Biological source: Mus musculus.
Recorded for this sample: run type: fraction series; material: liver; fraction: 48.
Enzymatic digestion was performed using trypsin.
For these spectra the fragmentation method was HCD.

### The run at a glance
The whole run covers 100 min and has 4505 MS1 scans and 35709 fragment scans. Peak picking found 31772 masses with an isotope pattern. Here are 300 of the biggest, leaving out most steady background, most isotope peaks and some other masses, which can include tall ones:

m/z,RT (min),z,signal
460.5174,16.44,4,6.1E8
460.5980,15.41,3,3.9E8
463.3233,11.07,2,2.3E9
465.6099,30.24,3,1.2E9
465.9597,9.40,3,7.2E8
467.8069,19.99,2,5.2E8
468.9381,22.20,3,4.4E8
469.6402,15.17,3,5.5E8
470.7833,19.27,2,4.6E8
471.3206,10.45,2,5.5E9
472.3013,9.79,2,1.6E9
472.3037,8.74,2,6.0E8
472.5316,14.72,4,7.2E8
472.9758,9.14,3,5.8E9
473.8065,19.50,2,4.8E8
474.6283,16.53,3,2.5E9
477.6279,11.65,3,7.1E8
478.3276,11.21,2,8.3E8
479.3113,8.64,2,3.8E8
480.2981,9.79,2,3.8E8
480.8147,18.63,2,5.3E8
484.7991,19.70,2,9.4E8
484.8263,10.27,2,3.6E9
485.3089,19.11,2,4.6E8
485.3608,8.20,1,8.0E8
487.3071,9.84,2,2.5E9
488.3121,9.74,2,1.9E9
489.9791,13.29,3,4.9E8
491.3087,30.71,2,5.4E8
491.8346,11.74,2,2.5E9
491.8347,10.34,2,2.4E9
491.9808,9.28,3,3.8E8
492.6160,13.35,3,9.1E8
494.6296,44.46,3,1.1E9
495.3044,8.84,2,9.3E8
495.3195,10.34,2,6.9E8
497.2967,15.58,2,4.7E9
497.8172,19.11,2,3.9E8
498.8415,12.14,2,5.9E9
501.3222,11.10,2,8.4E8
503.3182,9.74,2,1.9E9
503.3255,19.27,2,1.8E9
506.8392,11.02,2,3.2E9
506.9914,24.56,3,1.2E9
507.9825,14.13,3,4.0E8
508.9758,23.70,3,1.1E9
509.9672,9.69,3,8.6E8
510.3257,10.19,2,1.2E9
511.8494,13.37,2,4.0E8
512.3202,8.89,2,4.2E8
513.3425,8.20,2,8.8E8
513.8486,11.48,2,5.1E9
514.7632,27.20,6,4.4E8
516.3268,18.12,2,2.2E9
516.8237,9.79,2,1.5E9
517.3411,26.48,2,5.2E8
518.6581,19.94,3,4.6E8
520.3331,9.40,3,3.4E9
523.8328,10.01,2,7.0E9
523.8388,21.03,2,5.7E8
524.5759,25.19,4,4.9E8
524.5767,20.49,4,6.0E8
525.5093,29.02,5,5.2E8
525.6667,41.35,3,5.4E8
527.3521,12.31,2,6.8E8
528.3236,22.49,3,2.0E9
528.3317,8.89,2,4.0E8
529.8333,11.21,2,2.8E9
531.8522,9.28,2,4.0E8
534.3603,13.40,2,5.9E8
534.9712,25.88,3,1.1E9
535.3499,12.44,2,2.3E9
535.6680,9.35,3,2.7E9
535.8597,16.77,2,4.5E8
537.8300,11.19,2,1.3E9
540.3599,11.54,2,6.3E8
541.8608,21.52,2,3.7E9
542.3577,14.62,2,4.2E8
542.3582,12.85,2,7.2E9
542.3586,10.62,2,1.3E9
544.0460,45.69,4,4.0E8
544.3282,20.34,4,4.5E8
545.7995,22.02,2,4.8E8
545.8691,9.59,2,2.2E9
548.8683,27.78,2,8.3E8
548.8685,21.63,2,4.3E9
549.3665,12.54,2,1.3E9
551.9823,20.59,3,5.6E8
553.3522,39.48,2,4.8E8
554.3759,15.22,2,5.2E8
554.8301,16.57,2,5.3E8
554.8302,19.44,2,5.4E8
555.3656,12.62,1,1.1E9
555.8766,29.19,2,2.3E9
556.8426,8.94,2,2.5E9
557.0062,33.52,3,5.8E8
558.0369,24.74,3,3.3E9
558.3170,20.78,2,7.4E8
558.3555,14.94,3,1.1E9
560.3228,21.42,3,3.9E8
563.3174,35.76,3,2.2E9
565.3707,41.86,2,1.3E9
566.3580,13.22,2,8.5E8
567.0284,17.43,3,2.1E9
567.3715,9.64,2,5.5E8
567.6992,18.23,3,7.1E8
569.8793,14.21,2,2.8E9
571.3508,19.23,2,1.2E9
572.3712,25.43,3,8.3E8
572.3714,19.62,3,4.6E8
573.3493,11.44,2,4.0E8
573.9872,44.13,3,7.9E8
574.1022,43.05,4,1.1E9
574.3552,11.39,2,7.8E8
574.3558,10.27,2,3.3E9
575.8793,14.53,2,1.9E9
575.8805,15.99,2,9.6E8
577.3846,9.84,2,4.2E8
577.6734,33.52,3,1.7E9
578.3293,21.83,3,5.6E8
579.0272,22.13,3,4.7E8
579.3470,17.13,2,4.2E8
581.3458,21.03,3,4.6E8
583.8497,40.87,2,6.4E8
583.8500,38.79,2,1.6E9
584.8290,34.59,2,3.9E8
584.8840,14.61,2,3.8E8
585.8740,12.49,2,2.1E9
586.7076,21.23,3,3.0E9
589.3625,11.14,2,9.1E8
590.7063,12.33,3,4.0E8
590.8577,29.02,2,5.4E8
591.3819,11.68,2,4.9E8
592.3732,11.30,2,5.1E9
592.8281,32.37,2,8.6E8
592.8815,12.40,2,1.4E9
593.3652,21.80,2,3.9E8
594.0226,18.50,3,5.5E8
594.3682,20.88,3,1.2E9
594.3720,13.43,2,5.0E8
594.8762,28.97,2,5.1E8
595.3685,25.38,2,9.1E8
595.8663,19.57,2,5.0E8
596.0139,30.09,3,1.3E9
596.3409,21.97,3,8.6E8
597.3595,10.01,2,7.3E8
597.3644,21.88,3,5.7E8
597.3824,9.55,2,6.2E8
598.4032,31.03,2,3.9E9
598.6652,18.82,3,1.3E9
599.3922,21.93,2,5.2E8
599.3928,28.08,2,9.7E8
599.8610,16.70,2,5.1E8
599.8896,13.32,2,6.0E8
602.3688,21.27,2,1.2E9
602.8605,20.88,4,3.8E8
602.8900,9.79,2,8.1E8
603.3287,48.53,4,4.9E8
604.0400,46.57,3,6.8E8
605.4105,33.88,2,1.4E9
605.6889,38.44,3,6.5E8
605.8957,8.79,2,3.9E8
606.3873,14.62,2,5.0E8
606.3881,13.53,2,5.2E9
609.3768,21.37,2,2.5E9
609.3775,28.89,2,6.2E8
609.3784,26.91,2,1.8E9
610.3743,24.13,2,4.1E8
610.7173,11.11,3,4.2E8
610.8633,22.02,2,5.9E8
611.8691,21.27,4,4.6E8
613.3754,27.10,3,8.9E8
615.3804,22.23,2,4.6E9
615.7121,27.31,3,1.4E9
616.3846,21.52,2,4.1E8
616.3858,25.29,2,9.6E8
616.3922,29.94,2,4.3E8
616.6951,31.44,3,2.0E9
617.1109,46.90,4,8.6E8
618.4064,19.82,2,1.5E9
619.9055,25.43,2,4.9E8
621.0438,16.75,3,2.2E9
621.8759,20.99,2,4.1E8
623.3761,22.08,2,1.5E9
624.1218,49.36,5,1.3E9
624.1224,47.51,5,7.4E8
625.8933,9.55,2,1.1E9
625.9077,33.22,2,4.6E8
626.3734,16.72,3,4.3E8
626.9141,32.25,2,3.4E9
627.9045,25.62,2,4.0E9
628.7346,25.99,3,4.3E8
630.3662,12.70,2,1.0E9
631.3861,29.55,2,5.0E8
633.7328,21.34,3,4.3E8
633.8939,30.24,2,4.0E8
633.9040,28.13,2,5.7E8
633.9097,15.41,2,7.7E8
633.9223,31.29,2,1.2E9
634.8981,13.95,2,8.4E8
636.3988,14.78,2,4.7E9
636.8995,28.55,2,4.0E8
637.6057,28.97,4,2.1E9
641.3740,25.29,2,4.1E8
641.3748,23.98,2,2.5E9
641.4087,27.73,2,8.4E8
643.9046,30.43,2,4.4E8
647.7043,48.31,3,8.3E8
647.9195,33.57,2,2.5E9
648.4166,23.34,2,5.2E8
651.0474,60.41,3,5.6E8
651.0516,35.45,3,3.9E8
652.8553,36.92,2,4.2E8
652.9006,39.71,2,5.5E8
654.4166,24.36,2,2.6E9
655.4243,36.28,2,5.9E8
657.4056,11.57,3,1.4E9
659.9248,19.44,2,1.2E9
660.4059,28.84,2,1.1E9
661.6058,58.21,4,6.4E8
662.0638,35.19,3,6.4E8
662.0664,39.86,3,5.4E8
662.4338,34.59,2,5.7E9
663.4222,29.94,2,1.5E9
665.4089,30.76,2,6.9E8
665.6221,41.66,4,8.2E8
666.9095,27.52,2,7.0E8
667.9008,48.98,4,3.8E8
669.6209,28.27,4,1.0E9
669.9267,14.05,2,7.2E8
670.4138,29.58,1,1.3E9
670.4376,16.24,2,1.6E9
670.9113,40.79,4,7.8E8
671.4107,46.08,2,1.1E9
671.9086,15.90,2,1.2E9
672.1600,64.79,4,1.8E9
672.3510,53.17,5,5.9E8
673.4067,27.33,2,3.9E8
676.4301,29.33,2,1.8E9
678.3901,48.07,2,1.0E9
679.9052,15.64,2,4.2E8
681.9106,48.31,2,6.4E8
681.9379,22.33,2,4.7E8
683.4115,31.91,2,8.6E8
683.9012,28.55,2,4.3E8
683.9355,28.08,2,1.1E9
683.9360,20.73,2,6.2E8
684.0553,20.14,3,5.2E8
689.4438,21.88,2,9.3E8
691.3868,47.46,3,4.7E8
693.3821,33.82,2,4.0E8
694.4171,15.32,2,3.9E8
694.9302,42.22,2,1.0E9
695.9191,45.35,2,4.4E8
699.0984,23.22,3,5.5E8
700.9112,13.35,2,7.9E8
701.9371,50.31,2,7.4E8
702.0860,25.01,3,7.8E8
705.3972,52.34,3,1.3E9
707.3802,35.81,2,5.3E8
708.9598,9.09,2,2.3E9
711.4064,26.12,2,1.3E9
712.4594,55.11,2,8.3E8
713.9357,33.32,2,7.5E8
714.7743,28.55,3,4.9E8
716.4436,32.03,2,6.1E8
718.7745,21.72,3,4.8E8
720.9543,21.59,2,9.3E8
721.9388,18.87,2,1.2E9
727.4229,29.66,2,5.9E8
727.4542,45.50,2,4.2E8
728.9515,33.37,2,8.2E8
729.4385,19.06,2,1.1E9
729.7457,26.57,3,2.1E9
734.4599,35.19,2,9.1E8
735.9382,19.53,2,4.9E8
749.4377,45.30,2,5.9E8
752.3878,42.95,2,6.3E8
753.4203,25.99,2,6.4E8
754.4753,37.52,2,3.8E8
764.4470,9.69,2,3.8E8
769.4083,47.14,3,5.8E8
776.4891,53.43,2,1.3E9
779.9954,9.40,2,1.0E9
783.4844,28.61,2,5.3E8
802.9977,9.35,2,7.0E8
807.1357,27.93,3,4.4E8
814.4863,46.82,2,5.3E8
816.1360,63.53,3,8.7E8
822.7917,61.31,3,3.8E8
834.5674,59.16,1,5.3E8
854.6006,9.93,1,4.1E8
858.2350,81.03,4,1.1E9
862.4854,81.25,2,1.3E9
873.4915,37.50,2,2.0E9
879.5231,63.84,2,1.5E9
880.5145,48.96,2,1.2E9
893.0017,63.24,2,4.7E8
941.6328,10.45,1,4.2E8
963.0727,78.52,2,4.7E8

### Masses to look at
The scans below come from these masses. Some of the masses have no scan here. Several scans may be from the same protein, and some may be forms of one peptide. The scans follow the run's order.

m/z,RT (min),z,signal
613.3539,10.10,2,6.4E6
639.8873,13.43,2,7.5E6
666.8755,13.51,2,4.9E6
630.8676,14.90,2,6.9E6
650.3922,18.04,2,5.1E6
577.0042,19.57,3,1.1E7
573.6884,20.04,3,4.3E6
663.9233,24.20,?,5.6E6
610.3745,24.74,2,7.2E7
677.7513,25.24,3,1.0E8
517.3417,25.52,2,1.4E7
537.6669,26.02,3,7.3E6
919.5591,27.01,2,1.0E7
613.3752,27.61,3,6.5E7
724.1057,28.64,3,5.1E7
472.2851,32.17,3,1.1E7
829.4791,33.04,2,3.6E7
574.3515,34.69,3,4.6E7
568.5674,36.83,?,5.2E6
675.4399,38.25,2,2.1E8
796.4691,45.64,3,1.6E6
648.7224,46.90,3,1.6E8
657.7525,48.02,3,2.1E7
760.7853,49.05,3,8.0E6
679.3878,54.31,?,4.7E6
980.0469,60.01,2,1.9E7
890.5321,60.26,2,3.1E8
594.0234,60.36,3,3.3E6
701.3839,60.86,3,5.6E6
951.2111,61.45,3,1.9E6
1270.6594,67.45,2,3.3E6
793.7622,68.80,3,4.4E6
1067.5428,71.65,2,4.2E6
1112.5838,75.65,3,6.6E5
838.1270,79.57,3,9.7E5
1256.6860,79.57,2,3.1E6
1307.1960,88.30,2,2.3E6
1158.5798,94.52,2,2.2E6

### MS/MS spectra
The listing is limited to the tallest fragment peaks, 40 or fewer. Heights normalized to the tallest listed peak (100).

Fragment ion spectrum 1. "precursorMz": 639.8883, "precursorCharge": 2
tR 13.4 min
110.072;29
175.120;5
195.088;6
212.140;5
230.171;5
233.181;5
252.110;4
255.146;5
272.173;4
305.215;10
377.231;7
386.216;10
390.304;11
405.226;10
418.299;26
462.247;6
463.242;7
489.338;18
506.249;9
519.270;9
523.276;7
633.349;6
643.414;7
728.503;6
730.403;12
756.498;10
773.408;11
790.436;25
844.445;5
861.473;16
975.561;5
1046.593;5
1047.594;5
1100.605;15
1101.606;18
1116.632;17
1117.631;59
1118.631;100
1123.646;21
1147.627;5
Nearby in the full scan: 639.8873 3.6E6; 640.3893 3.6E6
Best hit: (+304.21)-LAPGLHGGPR (99%)
Annotated peaks: 175.120 = y1; 272.173 = y2; 386.216 = y4; 523.276 = y5; 790.436 = y8; 861.473 = y9; 418.299 = b1; 489.338 = b2; 643.414 = b4; 756.498 = b5; 255.146 = y2-NH3; 506.249 = y5-NH3; 773.408 = y8-NH3; 844.445 = y9-NH3; 390.304 = a1; 728.503 = a5; 252.110 = internal HGG; 405.226 = internal PGLH; 462.247 = internal PGLHG; 519.270 = internal PGLHGG; 110.072 = immonium H; 305.215 = tag ion

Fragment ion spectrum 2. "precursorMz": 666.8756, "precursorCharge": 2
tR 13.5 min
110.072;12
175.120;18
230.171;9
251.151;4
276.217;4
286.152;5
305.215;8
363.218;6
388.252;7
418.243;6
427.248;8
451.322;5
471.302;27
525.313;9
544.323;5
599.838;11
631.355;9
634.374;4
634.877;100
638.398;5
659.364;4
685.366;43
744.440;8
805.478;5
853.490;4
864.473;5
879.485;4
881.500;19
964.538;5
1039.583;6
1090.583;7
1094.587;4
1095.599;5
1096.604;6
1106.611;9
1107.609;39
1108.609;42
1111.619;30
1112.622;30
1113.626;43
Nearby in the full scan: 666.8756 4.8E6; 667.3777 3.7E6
Best hit: (+304.21)-M(+15.99)HLSQIQR (90%)
Annotated peaks: 175.120 = y1; 544.323 = y4; 631.355 = y5; 744.440 = y6; 881.500 = y7; 286.152 = y2-NH3; 864.473 = y7-NH3; 525.313 = b2-CH4SO; 638.398 = b3-CH4SO; 853.490 = b5-CH4SO; 634.877 = prec-CH4SO++; 110.072 = immonium H; 305.215 = tag ion

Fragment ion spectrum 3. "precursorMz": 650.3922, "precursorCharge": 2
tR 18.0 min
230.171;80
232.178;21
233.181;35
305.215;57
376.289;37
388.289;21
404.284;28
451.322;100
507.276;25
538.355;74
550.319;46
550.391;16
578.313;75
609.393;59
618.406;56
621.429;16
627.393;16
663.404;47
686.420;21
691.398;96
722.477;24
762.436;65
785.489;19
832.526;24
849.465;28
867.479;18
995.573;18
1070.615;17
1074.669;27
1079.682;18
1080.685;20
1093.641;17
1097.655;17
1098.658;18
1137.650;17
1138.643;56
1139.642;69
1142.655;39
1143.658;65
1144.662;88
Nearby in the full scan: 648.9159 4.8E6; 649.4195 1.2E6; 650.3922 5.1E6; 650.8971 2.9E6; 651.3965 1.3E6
Best hit: (+304.21)-SDAIASK(+304.21) (25%) / (+304.21)-SDAAISK(+304.21) (5%) / anything else (70%)
Annotated peaks for the leading candidate: 451.322 = y1; 538.355 = y2; 609.393 = y3; 722.477 = y4; 507.276 = b2; 578.313 = b3; 691.398 = b4; 762.436 = b5; 849.465 = b6; 550.319 = a3; 663.404 = a4; 305.215 = tag ion

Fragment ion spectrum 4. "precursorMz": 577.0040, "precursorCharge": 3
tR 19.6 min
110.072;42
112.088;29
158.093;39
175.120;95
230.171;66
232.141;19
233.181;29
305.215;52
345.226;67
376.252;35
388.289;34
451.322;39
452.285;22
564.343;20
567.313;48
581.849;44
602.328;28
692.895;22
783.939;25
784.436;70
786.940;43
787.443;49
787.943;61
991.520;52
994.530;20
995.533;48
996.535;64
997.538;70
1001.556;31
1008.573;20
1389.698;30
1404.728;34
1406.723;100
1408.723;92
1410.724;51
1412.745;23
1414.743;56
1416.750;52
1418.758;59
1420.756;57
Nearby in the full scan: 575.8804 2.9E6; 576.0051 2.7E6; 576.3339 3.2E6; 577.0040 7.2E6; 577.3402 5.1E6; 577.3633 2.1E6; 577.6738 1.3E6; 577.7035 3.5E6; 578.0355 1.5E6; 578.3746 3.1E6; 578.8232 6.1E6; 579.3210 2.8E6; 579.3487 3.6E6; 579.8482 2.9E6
Best hit: (+304.21)-FDQK(+304.21)QELGR (99%)
Annotated peaks: 175.120 = y1; 232.141 = y2; 345.226 = y3; 602.328 = y5; 581.849 = y7++; 452.285 = b1; 567.313 = b2; 564.343 = b4++; 692.895 = b6++; 158.093 = y1-NH3; 112.088 = immonium R-NH3; 305.215 = tag ion

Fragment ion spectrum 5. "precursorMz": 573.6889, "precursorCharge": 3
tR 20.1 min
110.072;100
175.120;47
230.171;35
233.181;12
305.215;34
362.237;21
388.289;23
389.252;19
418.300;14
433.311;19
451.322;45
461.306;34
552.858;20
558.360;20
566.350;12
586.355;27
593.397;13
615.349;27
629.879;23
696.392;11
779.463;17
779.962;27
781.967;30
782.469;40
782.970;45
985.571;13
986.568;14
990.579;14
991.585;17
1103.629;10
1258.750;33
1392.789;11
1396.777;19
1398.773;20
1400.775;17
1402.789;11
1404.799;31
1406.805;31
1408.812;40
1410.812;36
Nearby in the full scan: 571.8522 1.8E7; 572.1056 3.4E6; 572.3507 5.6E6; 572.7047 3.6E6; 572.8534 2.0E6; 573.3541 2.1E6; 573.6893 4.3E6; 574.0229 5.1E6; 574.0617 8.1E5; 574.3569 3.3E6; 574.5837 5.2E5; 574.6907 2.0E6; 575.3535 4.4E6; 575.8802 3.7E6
Best hit: (+304.21)-GVPNK(+304.21)PETLR (99%)
Annotated peaks: 175.120 = y1; 389.252 = y3; 615.349 = y5; 1258.750 = y8; 629.879 = y8++; 362.237 = b1; 461.306 = b2; 558.360 = b3; 552.858 = b5++; 433.311 = a2; 305.215 = tag ion

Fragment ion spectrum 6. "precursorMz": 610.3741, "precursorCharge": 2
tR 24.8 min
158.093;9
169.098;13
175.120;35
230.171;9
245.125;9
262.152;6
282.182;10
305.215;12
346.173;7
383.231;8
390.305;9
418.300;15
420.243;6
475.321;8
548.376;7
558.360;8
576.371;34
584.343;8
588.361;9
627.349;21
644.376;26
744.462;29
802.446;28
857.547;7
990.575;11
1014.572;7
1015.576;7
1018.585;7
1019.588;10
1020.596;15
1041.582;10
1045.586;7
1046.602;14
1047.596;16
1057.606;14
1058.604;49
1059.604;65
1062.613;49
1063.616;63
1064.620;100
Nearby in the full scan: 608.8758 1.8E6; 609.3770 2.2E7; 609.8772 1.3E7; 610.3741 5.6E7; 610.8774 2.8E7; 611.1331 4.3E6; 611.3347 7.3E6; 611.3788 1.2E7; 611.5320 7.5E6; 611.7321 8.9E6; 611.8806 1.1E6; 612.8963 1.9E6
Best hit: (+304.21)-LGTPALTSR (99%)
Annotated peaks: 175.120 = y1; 262.152 = y2; 644.376 = y6; 802.446 = y8; 418.300 = b1; 475.321 = b2; 576.371 = b3; 744.462 = b5; 857.547 = b6; 158.093 = y1-NH3; 245.125 = y2-NH3; 346.173 = y3-NH3; 627.349 = y6-NH3; 558.360 = b3-H2O; 390.305 = a1; 548.376 = a3; 282.182 = internal PAL; 383.231 = internal TPAL; 305.215 = tag ion

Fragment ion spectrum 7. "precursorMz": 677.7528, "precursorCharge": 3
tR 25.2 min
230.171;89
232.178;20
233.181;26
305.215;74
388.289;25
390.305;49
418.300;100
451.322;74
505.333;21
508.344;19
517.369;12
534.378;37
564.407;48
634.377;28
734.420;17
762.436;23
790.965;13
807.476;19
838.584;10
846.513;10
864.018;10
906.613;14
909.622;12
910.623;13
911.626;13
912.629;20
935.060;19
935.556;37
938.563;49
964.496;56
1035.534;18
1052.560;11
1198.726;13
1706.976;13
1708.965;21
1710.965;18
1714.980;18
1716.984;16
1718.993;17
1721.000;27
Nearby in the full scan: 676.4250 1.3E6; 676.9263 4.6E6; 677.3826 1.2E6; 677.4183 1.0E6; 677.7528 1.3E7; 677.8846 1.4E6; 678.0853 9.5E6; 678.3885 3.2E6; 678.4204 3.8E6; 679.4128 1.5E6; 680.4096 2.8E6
Best hit: (+304.21)-ISEQSDAK(+304.21)LK(+304.21) (99%)
Annotated peaks: 451.322 = y1; 564.407 = y2; 534.378 = y4++; 807.476 = y9++; 418.300 = b1; 505.333 = b2; 634.377 = b3; 762.436 = b4; 964.496 = b6; 1035.534 = b7; 734.420 = b8++; 790.965 = b9++; 390.305 = a1; 305.215 = tag ion

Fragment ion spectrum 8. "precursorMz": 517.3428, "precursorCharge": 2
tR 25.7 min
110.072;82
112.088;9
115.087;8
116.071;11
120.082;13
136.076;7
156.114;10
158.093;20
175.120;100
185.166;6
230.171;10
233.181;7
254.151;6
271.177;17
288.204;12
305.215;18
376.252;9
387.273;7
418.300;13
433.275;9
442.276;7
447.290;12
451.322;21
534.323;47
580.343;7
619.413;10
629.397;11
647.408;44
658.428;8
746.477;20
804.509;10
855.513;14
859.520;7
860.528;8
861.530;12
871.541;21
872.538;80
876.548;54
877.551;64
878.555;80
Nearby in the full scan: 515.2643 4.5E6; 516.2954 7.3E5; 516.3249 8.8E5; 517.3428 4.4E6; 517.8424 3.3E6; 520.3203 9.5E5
Best hit: (+304.21)-AASIVLR (99%)
Annotated peaks: 175.120 = y1; 288.204 = y2; 387.273 = y3; 658.428 = y6; 376.252 = b1; 447.290 = b2; 534.323 = b3; 647.408 = b4; 746.477 = b5; 158.093 = y1-NH3; 271.177 = y2-NH3; 629.397 = b4-H2O; 619.413 = a4; 112.088 = immonium R-NH3; 305.215 = tag ion

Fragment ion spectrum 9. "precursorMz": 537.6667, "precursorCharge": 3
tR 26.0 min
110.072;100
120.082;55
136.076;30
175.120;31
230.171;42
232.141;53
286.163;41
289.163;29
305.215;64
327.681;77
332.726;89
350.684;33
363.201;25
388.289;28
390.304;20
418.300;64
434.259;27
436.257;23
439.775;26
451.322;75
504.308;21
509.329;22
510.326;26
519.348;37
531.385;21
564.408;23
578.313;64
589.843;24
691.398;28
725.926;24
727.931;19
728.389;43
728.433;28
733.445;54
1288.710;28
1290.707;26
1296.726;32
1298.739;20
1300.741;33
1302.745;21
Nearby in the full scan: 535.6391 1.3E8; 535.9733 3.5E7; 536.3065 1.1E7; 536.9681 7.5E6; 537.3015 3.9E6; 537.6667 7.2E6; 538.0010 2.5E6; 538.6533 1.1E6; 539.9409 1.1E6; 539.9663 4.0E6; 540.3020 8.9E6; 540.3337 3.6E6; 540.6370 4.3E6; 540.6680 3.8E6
Best hit: (+304.21)-LTVDVDGRK(+304.21) (98%)
Annotated peaks: 451.322 = y1; 332.726 = y3++; 439.775 = y5++; 418.300 = b1; 519.348 = b2; 733.445 = b4; 390.304 = a1; 305.215 = tag ion

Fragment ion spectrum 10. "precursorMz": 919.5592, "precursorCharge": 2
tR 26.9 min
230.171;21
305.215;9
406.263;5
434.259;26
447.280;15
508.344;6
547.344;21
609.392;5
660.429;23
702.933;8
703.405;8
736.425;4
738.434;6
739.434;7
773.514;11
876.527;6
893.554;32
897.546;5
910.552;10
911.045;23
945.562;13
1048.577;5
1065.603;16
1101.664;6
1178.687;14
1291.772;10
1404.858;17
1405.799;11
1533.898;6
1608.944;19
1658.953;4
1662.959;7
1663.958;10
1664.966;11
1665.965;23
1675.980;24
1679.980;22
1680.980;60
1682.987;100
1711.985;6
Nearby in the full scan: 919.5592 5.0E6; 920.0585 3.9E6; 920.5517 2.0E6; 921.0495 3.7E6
Best hit: (+304.21)-ELIIGDRQTGK(+304.21) (99%)
Annotated peaks: 508.344 = y2; 609.392 = y3; 893.554 = y5; 447.280 = y5++; 1065.603 = y7; 1178.687 = y8; 1291.772 = y9; 1404.858 = y10; 702.933 = y10++; 434.259 = b1; 547.344 = b2; 660.429 = b3; 773.514 = b4; 945.562 = b6; 1101.664 = b7; 876.527 = y5-NH3; 1048.577 = y7-NH3; 406.263 = a1; 910.552 = prec-H2O++; 911.045 = prec-NH3++; 305.215 = tag ion

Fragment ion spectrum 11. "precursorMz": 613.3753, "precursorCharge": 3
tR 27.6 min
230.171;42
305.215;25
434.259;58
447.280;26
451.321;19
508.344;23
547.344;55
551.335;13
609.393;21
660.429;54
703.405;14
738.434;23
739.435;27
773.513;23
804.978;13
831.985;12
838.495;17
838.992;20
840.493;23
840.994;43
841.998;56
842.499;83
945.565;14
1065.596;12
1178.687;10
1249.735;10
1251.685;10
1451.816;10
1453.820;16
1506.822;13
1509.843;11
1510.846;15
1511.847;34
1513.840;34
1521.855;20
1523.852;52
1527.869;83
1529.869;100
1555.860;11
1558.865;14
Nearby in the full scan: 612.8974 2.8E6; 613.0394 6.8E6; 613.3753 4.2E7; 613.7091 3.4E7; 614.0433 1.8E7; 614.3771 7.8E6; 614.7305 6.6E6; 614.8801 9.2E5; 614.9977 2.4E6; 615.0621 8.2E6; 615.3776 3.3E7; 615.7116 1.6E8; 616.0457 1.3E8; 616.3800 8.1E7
Same neutral mass as scan 10, at another charge. The peaks in common include that scan's b3, b4, b6, y2, y3, y5++, y7 and y8.
Best hit: (+304.21)-ELIIGDRQTGK(+304.21) (99%)
Annotated peaks: 451.321 = y1; 508.344 = y2; 609.393 = y3; 447.280 = y5++; 1065.596 = y7; 1178.687 = y8; 434.259 = b1; 547.344 = b2; 660.429 = b3; 773.513 = b4; 945.565 = b6; 551.335 = b7++; 305.215 = tag ion

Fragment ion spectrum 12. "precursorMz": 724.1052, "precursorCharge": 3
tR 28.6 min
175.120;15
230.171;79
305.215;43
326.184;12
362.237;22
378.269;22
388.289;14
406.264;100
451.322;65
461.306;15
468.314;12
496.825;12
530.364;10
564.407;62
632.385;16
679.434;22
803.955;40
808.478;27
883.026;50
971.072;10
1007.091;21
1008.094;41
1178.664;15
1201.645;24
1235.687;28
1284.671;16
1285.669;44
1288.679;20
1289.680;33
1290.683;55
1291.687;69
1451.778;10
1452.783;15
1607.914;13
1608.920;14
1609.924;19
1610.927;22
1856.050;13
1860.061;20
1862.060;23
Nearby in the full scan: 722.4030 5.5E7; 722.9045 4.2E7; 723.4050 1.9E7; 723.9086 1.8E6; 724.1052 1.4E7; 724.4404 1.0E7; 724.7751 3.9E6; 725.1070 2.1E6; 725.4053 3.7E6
Best hit: (+304.21)-TPK(+304.21)GPSSVEDIK(+304.21) (99%)
Annotated peaks: 451.322 = y1; 564.407 = y2; 679.434 = y3; 808.478 = y4; 1178.664 = y8; 1235.687 = y9; 883.026 = y11++; 406.264 = b1; 468.314 = b3++; 496.825 = b4++; 632.385 = b7++; 803.955 = b10++; 378.269 = a1; 530.364 = internal PK(+304.21); 305.215 = tag ion

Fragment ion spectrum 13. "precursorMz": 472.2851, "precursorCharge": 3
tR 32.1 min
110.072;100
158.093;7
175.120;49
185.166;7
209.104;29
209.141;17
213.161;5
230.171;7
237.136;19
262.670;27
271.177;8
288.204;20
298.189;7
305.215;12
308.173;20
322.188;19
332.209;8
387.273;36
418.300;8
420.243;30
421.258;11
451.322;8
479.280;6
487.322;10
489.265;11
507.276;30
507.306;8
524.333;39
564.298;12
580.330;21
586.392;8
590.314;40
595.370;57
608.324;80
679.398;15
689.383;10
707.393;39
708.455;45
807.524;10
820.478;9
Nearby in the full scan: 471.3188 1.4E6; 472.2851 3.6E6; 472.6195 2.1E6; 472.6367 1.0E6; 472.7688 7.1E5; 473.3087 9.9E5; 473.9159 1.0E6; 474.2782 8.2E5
Best hit: (+304.21)-DSTVLAHVLR (99%)
Annotated peaks: 175.120 = y1; 288.204 = y2; 387.273 = y3; 524.333 = y4; 262.670 = y4++; 595.370 = y5; 298.189 = y5++; 708.455 = y6; 807.524 = y7; 420.243 = b1; 507.276 = b2; 608.324 = b3; 707.393 = b4; 820.478 = b5; 158.093 = y1-NH3; 271.177 = y2-NH3; 507.306 = y4-NH3; 489.265 = b2-H2O; 590.314 = b3-H2O; 689.383 = b4-H2O; 479.280 = a2; 580.330 = a3; 679.398 = a4; 185.166 = internal VL-CO; 209.104 = internal AH; 209.141 = internal HV-CO; 213.161 = internal VL; 237.136 = internal HV; 308.173 = internal AHV; 322.188 = internal LAH; 421.258 = internal VLAH; 110.072 = immonium H; 305.215 = tag ion

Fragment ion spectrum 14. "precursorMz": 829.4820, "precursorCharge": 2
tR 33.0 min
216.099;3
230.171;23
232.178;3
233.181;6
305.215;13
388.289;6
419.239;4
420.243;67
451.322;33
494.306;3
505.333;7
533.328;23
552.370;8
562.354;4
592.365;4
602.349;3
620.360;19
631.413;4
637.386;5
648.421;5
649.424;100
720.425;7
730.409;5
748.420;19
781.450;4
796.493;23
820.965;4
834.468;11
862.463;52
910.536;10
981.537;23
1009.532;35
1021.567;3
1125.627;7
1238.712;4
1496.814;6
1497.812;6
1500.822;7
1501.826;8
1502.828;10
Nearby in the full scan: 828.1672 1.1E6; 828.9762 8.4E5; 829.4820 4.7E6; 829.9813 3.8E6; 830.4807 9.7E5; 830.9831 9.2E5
Best hit: (+304.21)-DISQNFPTK(+304.21) (99%)
Annotated peaks: 451.322 = y1; 552.370 = y2; 649.424 = y3; 796.493 = y4; 910.536 = y5; 1125.627 = y7; 1238.712 = y8; 420.243 = b1; 533.328 = b2; 620.360 = b3; 748.420 = b4; 862.463 = b5; 1009.532 = b6; 631.413 = y3-H2O; 1021.567 = y6-NH3; 602.349 = b3-H2O; 730.409 = b4-H2O; 505.333 = a2; 592.365 = a3; 720.425 = a4; 834.468 = a5; 981.537 = a6; 820.965 = prec-NH3++; 216.099 = internal SQ; 305.215 = tag ion

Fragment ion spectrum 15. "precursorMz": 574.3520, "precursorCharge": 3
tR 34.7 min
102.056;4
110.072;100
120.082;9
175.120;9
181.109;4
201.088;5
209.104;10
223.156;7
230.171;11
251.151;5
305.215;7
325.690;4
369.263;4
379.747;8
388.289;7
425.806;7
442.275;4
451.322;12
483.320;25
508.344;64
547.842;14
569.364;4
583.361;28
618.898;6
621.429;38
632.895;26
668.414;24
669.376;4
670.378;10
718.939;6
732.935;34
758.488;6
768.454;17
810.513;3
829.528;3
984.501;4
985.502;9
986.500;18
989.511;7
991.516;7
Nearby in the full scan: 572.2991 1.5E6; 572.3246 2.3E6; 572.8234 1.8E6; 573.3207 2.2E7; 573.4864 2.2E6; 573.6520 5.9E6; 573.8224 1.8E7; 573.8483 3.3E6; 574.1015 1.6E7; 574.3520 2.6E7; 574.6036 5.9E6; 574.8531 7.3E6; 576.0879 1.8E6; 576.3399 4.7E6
Best hit: unidentified

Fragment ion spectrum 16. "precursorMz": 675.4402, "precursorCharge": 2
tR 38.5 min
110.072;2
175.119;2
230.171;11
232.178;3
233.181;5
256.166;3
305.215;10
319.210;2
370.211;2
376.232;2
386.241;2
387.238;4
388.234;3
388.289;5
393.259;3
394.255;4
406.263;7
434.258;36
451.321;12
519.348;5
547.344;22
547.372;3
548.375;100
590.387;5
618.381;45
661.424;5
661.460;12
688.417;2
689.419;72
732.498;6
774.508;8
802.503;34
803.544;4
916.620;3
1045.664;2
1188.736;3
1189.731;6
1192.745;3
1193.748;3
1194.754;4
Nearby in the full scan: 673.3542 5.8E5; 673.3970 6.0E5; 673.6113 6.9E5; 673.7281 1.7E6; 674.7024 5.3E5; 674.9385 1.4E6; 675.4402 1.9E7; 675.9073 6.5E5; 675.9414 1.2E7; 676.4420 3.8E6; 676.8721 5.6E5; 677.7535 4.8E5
Best hit: (+304.21)-ELAALPK(+304.21) (99%)
Annotated peaks: 451.321 = y1; 548.375 = y2; 661.460 = y3; 732.498 = y4; 916.620 = y6; 434.258 = b1; 547.344 = b2; 618.381 = b3; 689.419 = b4; 802.503 = b5; 406.263 = a1; 519.348 = a2; 590.387 = a3; 661.424 = a4; 774.508 = a5; 256.166 = internal LAA; 305.215 = tag ion

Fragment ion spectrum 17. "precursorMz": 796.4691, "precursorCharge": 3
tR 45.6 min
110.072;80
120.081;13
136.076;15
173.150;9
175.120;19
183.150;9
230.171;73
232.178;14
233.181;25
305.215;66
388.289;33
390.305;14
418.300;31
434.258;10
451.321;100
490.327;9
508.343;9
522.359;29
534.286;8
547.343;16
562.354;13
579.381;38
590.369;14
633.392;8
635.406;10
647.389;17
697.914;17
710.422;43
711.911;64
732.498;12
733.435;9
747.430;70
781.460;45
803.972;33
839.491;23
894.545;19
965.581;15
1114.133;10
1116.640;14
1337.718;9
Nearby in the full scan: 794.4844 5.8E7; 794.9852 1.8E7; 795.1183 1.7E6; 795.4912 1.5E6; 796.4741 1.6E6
Best hit: (+304.21)-LEK(+304.21)AENEALAMQK(+304.21) (99%)
Annotated peaks: 451.321 = y1; 579.381 = y2; 710.422 = y3; 781.460 = y4; 894.545 = y5; 965.581 = y6; 1337.718 = y9; 418.300 = b1; 547.343 = b2; 490.327 = b3++; 590.369 = b5++; 647.389 = b6++; 711.911 = b7++; 747.430 = b8++; 803.972 = b9++; 839.491 = b10++; 562.354 = y2-NH3; 390.305 = a1; 633.392 = internal EK(+304.21)A; 305.215 = tag ion

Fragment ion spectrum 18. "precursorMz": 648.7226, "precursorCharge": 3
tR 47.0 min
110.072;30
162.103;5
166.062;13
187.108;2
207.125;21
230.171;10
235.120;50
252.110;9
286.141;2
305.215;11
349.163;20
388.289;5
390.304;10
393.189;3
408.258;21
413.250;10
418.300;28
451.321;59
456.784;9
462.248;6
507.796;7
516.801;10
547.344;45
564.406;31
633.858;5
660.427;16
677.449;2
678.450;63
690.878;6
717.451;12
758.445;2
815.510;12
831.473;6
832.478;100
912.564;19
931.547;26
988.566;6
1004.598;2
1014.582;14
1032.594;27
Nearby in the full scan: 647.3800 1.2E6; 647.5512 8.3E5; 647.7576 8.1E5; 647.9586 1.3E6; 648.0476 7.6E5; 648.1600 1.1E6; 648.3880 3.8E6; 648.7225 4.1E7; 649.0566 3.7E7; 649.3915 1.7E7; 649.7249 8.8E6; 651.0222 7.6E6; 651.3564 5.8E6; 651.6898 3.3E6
Best hit: (+304.21)-IELGDVTPHNIK(+304.21) (99%)
Annotated peaks: 451.321 = y1; 564.406 = y2; 678.450 = y3; 815.510 = y4; 408.258 = y4++; 912.564 = y5; 456.784 = y5++; 418.300 = b1; 547.344 = b2; 660.427 = b3; 717.451 = b4; 832.478 = b5; 931.547 = b6; 1032.594 = b7; 633.858 = b9++; 690.878 = b10++; 1014.582 = b7-H2O; 390.304 = a1; 1004.598 = a7; 207.125 = internal PH-CO; 235.120 = internal PH; 252.110 = internal HN; 286.141 = internal LGD; 349.163 = internal PHN; 462.248 = internal PHNI; 110.072 = immonium H; 305.215 = tag ion

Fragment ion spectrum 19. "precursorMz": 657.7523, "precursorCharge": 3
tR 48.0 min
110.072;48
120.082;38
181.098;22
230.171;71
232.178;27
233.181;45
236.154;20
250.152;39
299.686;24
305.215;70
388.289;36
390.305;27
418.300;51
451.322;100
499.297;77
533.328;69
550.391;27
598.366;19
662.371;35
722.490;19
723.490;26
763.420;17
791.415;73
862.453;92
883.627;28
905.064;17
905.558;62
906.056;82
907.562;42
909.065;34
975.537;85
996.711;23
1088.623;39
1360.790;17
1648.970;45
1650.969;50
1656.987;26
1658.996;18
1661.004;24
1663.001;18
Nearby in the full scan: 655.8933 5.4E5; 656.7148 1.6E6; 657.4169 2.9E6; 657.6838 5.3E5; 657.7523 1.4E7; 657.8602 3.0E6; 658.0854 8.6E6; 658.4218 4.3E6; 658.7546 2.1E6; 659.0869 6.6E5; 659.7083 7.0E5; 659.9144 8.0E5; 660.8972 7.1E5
Best hit: (+304.21)-LDEEALLK(+304.21)K(+304.21) (99%)
Annotated peaks: 451.322 = y1; 883.627 = y2; 996.711 = y3; 418.300 = b1; 533.328 = b2; 662.371 = b3; 791.415 = b4; 862.453 = b5; 975.537 = b6; 1088.623 = b7; 390.305 = a1; 763.420 = a4; 305.215 = tag ion

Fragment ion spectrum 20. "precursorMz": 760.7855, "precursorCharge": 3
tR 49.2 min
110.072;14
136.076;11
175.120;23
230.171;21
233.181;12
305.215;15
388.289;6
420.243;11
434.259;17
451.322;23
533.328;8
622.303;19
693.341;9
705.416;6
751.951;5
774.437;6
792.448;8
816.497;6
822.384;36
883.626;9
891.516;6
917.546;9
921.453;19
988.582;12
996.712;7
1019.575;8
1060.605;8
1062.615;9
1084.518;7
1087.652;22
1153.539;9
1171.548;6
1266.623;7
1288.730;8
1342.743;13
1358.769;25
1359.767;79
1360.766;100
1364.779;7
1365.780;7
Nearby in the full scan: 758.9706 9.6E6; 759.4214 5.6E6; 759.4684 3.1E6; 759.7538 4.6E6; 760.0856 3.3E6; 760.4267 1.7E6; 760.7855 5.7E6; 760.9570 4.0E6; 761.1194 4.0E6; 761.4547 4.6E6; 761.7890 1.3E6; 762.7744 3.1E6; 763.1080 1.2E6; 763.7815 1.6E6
Best hit: (+304.21)-DSDAEVYSIIK(+304.21)K(+304.21) (99%)
Annotated peaks: 451.322 = y1; 883.626 = y2; 996.712 = y3; 420.243 = b1; 622.303 = b3; 693.341 = b4; 822.384 = b5; 921.453 = b6; 1084.518 = b7; 1171.548 = b8; 1153.539 = b8-H2O; 1266.623 = b9-H2O; 136.076 = immonium Y; 305.215 = tag ion
Looks chimeric with: (+304.21)-EVATSVQLTLR, 2+, precursor 760.96. Ions: 175.120 = y1; 533.328 = b2; 705.416 = b4; 792.448 = b5; 816.497 = y7; 891.516 = b6; 917.546 = y8; 988.582 = y9; 1019.575 = b7; 1087.652 = y10

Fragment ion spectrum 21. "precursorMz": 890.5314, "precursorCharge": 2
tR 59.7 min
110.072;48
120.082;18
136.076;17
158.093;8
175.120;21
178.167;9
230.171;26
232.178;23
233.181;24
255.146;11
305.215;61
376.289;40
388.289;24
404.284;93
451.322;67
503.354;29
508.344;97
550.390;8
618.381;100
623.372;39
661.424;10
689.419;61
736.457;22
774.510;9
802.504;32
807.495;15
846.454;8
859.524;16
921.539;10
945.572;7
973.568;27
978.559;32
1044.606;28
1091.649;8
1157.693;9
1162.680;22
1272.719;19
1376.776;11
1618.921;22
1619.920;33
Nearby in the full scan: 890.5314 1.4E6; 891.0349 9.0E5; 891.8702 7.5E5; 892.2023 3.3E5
Best hit: (+304.21)-VVDALGNAIDGK(+304.21) (99%)
Annotated peaks: 451.322 = y1; 508.344 = y2; 623.372 = y3; 736.457 = y4; 807.495 = y5; 921.539 = y6; 978.559 = y7; 1091.649 = y8; 1162.680 = y9; 1376.776 = y11; 404.284 = b1; 503.354 = b2; 618.381 = b3; 689.419 = b4; 802.504 = b5; 859.524 = b6; 973.568 = b7; 1044.606 = b8; 1157.693 = b9; 1272.719 = b10; 376.289 = a1; 661.424 = a4; 774.510 = a5; 945.572 = a7; 305.215 = tag ion

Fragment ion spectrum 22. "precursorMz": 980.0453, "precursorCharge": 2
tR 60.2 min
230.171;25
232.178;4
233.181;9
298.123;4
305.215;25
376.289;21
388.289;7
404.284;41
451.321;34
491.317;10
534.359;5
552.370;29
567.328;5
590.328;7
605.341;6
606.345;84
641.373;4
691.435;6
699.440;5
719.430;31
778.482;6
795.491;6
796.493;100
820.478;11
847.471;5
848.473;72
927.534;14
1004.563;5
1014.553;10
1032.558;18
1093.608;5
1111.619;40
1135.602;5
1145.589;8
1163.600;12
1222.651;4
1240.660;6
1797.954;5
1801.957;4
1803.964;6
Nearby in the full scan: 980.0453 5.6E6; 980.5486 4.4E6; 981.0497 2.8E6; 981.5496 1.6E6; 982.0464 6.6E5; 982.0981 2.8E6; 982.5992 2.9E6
Best hit: (+304.21)-VSDIEPSMPFTK(+304.21) (99%)
Annotated peaks: 451.321 = y1; 552.370 = y2; 699.440 = y3; 796.493 = y4; 927.534 = y5; 1111.619 = y7; 1240.660 = y8; 404.284 = b1; 491.317 = b2; 606.345 = b3; 719.430 = b4; 848.473 = b5; 1032.558 = b7; 1163.600 = b8; 534.359 = y2-H2O; 778.482 = y4-H2O; 1093.608 = y7-H2O; 1222.651 = y8-H2O; 1145.589 = b8-H2O; 376.289 = a1; 691.435 = a4; 820.478 = a5; 1004.563 = a7; 1135.602 = a8; 305.215 = tag ion

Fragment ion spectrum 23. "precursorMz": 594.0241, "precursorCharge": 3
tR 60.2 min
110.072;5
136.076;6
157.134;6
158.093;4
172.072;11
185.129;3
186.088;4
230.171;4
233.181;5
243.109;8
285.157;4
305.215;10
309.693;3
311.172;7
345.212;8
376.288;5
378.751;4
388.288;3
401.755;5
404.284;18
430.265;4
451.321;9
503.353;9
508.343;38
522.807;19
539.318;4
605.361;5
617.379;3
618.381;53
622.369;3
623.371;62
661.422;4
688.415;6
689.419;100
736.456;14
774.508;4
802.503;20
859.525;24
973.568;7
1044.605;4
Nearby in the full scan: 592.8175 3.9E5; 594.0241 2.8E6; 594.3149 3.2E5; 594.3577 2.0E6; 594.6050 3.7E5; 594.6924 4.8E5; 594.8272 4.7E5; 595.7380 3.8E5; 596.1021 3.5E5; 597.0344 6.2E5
Same neutral mass as scan 21, in a different charge state. The peaks in common include scan 21's b5, b6, b7, b8, y1, y2, y3 and y4.
Best hit: (+304.21)-VVDALGNAIDGK(+304.21) (99%)
Annotated peaks: 451.321 = y1; 508.343 = y2; 623.371 = y3; 736.456 = y4; 404.284 = b1; 503.353 = b2; 618.381 = b3; 689.419 = b4; 802.503 = b5; 859.525 = b6; 973.568 = b7; 1044.605 = b8; 605.361 = y3-H2O; 376.288 = a1; 661.422 = a4; 774.508 = a5; 157.134 = internal AL-CO; 158.093 = internal NA-CO; 172.072 = internal GN; 185.129 = internal AL; 186.088 = internal NA; 243.109 = internal GNA; 285.157 = internal LGN; 305.215 = tag ion

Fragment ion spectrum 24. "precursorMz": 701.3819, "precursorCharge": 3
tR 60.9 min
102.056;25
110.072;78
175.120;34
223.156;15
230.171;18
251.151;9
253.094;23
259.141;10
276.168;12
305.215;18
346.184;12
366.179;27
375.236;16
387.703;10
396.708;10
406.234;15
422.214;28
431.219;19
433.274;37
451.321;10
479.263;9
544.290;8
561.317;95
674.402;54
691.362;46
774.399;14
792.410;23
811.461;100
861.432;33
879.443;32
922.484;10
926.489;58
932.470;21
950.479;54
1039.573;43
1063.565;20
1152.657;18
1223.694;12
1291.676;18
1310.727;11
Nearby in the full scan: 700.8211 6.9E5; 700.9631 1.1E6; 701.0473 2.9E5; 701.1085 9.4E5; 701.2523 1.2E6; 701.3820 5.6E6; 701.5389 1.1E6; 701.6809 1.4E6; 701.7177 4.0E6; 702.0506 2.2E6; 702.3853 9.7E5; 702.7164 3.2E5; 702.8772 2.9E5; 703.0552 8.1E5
Best hit: (+304.21)-QEETSALLDHIWVTR (99%)
Annotated peaks: 175.120 = y1; 276.168 = y2; 375.236 = y3; 561.317 = y4; 674.402 = y5; 811.461 = y6; 406.234 = y6++; 926.489 = y7; 1039.573 = y8; 1152.657 = y9; 1223.694 = y10; 1310.727 = y11; 433.274 = b1; 691.362 = b3; 792.410 = b4; 879.443 = b5; 950.479 = b6; 1063.565 = b7; 1291.676 = b9; 259.141 = y2-NH3; 544.290 = y4-NH3; 774.399 = b4-H2O; 861.432 = b5-H2O; 932.470 = b6-H2O; 922.484 = a6; 223.156 = internal HI-CO; 251.151 = internal HI; 253.094 = internal DH; 366.179 = internal LDH; 479.263 = internal LLDH; 102.056 = immonium E; 110.072 = immonium H; 305.215 = tag ion

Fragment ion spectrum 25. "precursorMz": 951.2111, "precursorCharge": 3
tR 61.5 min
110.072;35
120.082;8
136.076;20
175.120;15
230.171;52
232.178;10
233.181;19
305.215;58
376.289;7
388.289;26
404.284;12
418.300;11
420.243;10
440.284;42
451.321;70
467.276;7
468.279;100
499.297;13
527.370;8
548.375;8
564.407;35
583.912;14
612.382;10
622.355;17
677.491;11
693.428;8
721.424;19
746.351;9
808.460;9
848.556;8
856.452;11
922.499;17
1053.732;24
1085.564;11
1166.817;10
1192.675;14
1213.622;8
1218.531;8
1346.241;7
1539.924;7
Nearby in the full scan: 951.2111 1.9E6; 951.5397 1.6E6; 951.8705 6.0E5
Best hit: (+304.21)-YPGVSNYQVEEDIGK(+304.21)LK(+304.21) (99%)
Annotated peaks: 451.321 = y1; 564.407 = y2; 1053.732 = y4; 527.370 = y4++; 1166.817 = y5; 583.912 = y5++; 1539.924 = y8; 1192.675 = y16++; 468.279 = b1; 622.355 = b3; 721.424 = b4; 808.460 = b5; 922.499 = b6; 1085.564 = b7; 1213.622 = b8; 440.284 = a1; 693.428 = a4; 136.076 = immonium Y; 305.215 = tag ion

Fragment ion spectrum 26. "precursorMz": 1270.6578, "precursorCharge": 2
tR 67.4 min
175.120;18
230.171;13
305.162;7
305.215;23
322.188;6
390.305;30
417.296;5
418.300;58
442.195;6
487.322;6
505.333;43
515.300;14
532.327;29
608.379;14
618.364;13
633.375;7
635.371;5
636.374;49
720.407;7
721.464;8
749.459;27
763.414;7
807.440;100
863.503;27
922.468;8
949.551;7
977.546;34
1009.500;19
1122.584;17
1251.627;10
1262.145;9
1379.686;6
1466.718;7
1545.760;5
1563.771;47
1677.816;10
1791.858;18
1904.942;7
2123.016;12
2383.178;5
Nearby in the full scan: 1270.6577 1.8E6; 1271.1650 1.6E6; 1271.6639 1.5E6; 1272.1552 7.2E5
Best hit: (+304.21)-ISMINNPSQEISDSSTPIFR (99%)
Annotated peaks: 175.120 = y1; 322.188 = y2; 532.327 = y4; 633.375 = y5; 720.407 = y6; 807.440 = y7; 922.468 = y8; 1009.500 = y9; 1122.584 = y10; 1251.627 = y11; 1379.686 = y12; 1466.718 = y13; 1563.771 = y14; 1677.816 = y15; 1791.858 = y16; 1904.942 = y17; 2123.016 = y19; 418.300 = b1; 505.333 = b2; 636.374 = b3; 749.459 = b4; 863.503 = b5; 977.546 = b6; 305.162 = y2-NH3; 515.300 = y4-NH3; 1545.760 = y14-H2O; 487.322 = b2-H2O; 618.364 = b3-H2O; 390.305 = a1; 608.379 = a3; 721.464 = a4; 949.551 = a6; 1262.145 = prec-NH3++; 442.195 = internal PSQE; 305.215 = tag ion

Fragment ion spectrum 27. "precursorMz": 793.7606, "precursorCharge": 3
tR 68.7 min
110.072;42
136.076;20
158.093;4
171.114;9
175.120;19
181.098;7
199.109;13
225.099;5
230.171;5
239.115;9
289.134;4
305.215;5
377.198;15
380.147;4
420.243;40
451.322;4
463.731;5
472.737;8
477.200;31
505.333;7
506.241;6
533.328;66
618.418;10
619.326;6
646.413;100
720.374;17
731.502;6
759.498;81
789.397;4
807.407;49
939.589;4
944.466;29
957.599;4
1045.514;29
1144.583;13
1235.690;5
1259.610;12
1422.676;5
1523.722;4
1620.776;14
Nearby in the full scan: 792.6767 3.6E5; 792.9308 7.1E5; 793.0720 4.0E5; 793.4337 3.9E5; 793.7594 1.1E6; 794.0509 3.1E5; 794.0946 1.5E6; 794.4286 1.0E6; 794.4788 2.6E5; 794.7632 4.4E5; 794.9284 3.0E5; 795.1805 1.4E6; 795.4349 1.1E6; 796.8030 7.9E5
Best hit: (+304.21)-DIILPTYDVTHSTLEAMR (99%)
Annotated peaks: 175.120 = y1; 377.198 = y3; 506.241 = y4; 619.326 = y5; 720.374 = y6; 807.407 = y7; 944.466 = y8; 472.737 = y8++; 1045.514 = y9; 1144.583 = y10; 1259.610 = y11; 1422.676 = y12; 1523.722 = y13; 1620.776 = y14; 420.243 = b1; 533.328 = b2; 646.413 = b3; 759.498 = b4; 957.599 = b6; 1235.690 = b8; 158.093 = y1-NH3; 289.134 = y2-NH3; 789.397 = y7-H2O; 463.731 = y8-H2O++; 939.589 = b6-H2O; 505.333 = a2; 618.418 = a3; 731.502 = a4; 171.114 = internal PT-CO; 181.098 = internal PT-H2O; 199.109 = internal PT; 225.099 = internal HS; 239.115 = internal TH; 380.147 = internal TYD; 477.200 = internal PTYD; 110.072 = immonium H; 136.076 = immonium Y; 305.215 = tag ion

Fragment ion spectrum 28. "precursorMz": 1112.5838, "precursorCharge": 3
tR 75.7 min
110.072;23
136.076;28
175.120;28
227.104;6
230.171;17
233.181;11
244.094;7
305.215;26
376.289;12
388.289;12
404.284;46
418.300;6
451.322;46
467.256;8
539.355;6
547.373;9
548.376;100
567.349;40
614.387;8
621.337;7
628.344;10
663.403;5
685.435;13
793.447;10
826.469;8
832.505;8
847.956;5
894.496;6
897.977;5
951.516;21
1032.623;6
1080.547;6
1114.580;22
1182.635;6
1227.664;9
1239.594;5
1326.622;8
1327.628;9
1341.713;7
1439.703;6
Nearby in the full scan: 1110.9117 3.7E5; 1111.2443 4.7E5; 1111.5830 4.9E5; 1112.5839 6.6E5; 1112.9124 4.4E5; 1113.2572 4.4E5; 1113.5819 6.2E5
Best hit: (+304.21)-VYPETGYINYDQLEENASLFHPK(+304.21) (99%)
Annotated peaks: 451.322 = y1; 548.376 = y2; 685.435 = y3; 832.505 = y4; 1032.623 = y6; 404.284 = b1; 567.349 = b2; 793.447 = b4; 894.496 = b5; 951.516 = b6; 1114.580 = b7; 1227.664 = b8; 1341.713 = b9; 376.289 = a1; 539.355 = a2; 227.104 = internal PE; 244.094 = internal DQ; 110.072 = immonium H; 136.076 = immonium Y; 305.215 = tag ion

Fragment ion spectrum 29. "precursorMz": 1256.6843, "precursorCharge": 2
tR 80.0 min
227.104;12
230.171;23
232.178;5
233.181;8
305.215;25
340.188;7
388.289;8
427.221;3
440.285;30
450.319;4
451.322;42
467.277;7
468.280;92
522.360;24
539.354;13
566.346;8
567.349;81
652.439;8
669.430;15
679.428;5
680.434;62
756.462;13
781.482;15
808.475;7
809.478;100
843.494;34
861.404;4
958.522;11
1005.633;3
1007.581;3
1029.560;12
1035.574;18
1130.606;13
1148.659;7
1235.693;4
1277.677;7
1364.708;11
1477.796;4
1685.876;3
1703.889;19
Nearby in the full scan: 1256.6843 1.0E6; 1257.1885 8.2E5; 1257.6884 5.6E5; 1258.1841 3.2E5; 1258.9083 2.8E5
Best hit: (+304.21)-YVLEPEISFTADSSFAK(+304.21) (99%)
Annotated peaks: 451.322 = y1; 522.360 = y2; 669.430 = y3; 756.462 = y4; 843.494 = y5; 958.522 = y6; 1029.560 = y7; 1130.606 = y8; 1277.677 = y9; 1364.708 = y10; 1477.796 = y11; 1703.889 = y13; 468.280 = b1; 567.349 = b2; 680.434 = b3; 809.478 = b4; 1035.574 = b6; 1148.659 = b7; 1235.693 = b8; 1685.876 = y13-H2O; 440.285 = a1; 539.354 = a2; 652.439 = a3; 781.482 = a4; 1007.581 = a6; 227.104 = internal EP; 340.188 = internal LEP; 427.221 = internal PEIS; 305.215 = tag ion

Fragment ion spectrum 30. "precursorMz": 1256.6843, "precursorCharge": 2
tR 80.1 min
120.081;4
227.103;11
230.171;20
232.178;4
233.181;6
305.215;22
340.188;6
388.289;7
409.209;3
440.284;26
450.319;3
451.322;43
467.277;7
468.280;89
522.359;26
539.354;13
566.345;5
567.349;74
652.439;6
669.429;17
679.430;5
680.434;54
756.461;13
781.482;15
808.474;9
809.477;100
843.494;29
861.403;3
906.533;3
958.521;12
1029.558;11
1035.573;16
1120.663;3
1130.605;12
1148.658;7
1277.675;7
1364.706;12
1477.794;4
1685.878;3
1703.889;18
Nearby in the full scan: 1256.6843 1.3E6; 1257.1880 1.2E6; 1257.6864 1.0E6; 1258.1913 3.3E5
The same precursor as scan 29 and at about the same time. Recurring here: scan 29's y5, y6, y7, y8, y9, y10, y11 and y13.
Best hit: (+304.21)-YVLEPEISFTADSSFAK(+304.21) (99%)
Annotated peaks: 451.322 = y1; 522.359 = y2; 669.429 = y3; 756.461 = y4; 843.494 = y5; 958.521 = y6; 1029.558 = y7; 1130.605 = y8; 1277.675 = y9; 1364.706 = y10; 1477.794 = y11; 1703.889 = y13; 468.280 = b1; 567.349 = b2; 680.434 = b3; 809.477 = b4; 906.533 = b5; 1035.573 = b6; 1148.658 = b7; 1685.878 = y13-H2O; 440.284 = a1; 539.354 = a2; 652.439 = a3; 781.482 = a4; 1120.663 = a7; 227.103 = internal EP; 340.188 = internal LEP; 120.081 = immonium F; 305.215 = tag ion

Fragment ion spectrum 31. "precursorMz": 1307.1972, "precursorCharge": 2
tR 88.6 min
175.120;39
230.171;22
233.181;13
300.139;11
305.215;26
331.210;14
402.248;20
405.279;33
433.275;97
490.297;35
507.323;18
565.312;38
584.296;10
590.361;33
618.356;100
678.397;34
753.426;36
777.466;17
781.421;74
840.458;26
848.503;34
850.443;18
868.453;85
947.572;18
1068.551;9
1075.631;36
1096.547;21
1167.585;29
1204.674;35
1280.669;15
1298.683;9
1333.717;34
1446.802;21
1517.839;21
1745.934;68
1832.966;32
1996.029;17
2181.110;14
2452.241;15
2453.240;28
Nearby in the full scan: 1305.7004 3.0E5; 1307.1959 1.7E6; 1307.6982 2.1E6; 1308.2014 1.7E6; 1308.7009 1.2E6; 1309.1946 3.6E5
Best hit: (+304.21)-QGQYSPMAIEEQVAVIYAGVR (99%)
Annotated peaks: 175.120 = y1; 331.210 = y3; 402.248 = y4; 565.312 = y5; 678.397 = y6; 777.466 = y7; 848.503 = y8; 947.572 = y9; 1075.631 = y10; 1204.674 = y11; 1333.717 = y12; 1446.802 = y13; 1517.839 = y14; 1745.934 = y16; 1832.966 = y17; 1996.029 = y18; 2181.110 = y20; 433.275 = b1; 490.297 = b2; 618.356 = b3; 781.421 = b4; 868.453 = b5; 1096.547 = b7; 1167.585 = b8; 1280.669 = b9; 850.443 = b5-H2O; 405.279 = a1; 590.361 = a3; 753.426 = a4; 840.458 = a5; 1068.551 = a7; 1298.683 = prec-NH3++; 300.139 = internal PMA; 305.215 = tag ion

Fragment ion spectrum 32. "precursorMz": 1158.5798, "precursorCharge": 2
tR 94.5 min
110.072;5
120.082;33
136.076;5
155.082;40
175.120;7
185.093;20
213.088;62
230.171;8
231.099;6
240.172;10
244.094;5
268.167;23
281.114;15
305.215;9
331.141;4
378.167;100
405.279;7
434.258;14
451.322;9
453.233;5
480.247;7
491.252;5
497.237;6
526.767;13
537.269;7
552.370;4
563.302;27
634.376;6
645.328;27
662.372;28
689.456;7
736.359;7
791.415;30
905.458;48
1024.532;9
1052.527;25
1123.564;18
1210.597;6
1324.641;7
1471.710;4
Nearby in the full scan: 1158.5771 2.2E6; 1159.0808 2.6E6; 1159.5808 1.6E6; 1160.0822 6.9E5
Best hit: (+304.21)-EEVENFASNFSLPGLPDF (99%)
Annotated peaks: 281.114 = y2; 378.167 = y3; 491.252 = y4; 645.328 = y6; 434.258 = b1; 563.302 = b2; 662.372 = b3; 791.415 = b4; 905.458 = b5; 1052.527 = b6; 1123.564 = b7; 1210.597 = b8; 1324.641 = b9; 1471.710 = b10; 634.376 = a3; 1024.532 = a6; 155.082 = internal PG; 185.093 = internal PD-CO; 213.088 = internal PD; 244.094 = internal EN; 268.167 = internal LPG; 480.247 = internal PGLPD; 120.082 = immonium F; 305.215 = tag ion

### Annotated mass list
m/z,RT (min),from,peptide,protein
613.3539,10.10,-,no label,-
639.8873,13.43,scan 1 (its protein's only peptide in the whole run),(+304.21)-LAPGLHGGPR,Cdh5 (rests on one peptide)
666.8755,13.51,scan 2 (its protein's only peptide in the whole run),(+304.21)-M(+15.99)HLSQIQR,Eif3a (rests on one peptide)
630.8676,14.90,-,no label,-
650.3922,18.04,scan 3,(+304.21)-SDAIASK(+304.21) (only a guess),-
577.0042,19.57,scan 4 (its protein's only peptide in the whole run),(+304.21)-FDQK(+304.21)QELGR,Matr3 (rests on one peptide)
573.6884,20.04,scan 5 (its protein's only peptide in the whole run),(+304.21)-GVPNK(+304.21)PETLR,Ttf2 (rests on one peptide)
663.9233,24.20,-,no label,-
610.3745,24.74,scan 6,(+304.21)-LGTPALTSR,Shmt1
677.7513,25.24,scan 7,(+304.21)-ISEQSDAK(+304.21)LK(+304.21),Atp5f1a
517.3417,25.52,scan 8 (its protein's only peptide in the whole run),(+304.21)-AASIVLR,Rapgef4 (rests on one peptide)
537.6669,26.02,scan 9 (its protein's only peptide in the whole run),(+304.21)-LTVDVDGRK(+304.21),Nsun2 (rests on one peptide)
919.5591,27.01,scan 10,(+304.21)-ELIIGDRQTGK(+304.21),Atp5f1a
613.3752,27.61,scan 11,(+304.21)-ELIIGDRQTGK(+304.21),Atp5f1a
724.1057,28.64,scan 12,(+304.21)-TPK(+304.21)GPSSVEDIK(+304.21),Npm1
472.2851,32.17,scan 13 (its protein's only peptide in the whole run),(+304.21)-DSTVLAHVLR,Ctu1 (rests on one peptide)
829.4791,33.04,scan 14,(+304.21)-DISQNFPTK(+304.21),Uggt1
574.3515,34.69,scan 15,no label,-
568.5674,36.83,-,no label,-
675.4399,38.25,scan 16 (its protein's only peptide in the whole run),(+304.21)-ELAALPK(+304.21),Lrrc59 (rests on one peptide)
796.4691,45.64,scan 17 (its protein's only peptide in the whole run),(+304.21)-LEK(+304.21)AENEALAMQK(+304.21),Bcap31 (rests on one peptide)
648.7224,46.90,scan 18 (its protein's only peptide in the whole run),(+304.21)-IELGDVTPHNIK(+304.21),Naa50 (rests on one peptide)
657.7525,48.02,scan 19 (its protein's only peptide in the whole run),(+304.21)-LDEEALLK(+304.21)K(+304.21),Sart1 (rests on one peptide)
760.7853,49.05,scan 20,(+304.21)-DSDAEVYSIIK(+304.21)K(+304.21),Shmt1
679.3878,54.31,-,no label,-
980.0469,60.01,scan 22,(+304.21)-VSDIEPSMPFTK(+304.21),Pitrm1
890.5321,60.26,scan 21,(+304.21)-VVDALGNAIDGK(+304.21),Atp5f1a
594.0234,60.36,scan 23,(+304.21)-VVDALGNAIDGK(+304.21),Atp5f1a
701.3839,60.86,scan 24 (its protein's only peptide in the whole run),(+304.21)-QEETSALLDHIWVTR,Ppfibp2 (rests on one peptide)
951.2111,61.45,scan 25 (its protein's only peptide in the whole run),(+304.21)-YPGVSNYQVEEDIGK(+304.21)LK(+304.21),Nae1 (rests on one peptide)
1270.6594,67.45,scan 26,(+304.21)-ISMINNPSQEISDSSTPIFR,Uggt1
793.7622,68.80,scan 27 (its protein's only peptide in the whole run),(+304.21)-DIILPTYDVTHSTLEAMR,Poglut3 (rests on one peptide)
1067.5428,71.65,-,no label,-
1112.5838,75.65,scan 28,(+304.21)-VYPETGYINYDQLEENASLFHPK(+304.21),Shmt1
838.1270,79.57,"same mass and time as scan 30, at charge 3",(+304.21)-YVLEPEISFTADSSFAK(+304.21),Uggt1
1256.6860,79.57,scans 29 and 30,(+304.21)-YVLEPEISFTADSSFAK(+304.21),Uggt1
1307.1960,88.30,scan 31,(+304.21)-QGQYSPMAIEEQVAVIYAGVR,Atp5f1a
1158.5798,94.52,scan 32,(+304.21)-EEVENFASNFSLPGLPDF,Shmt1

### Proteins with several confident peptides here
- Scans 6, 20, 28 and 32: 4 peptides of Serine hydroxymethyltransferase, cytosolic (Shmt1, P50431). These scans cover residues 22-33, 168-190, 397-405 and 461-478 of its 478 residues.
- Scans 7, 10, 11, 21, 23 and 31: 4 peptides of ATP synthase F(1) complex subunit alpha, mitochondrial (Atp5f1a, Q03265). These scans cover residues 150-161, 208-218, 473-493 and 532-541 of its 553 residues.
- Scans 14, 26, 29 and 30: 3 peptides of UDP-glucose:glycoprotein glucosyltransferase 1 (Uggt1, Q6P5E4). These scans cover residues 348-356, 793-812 and 1039-1055 of its 1551 residues.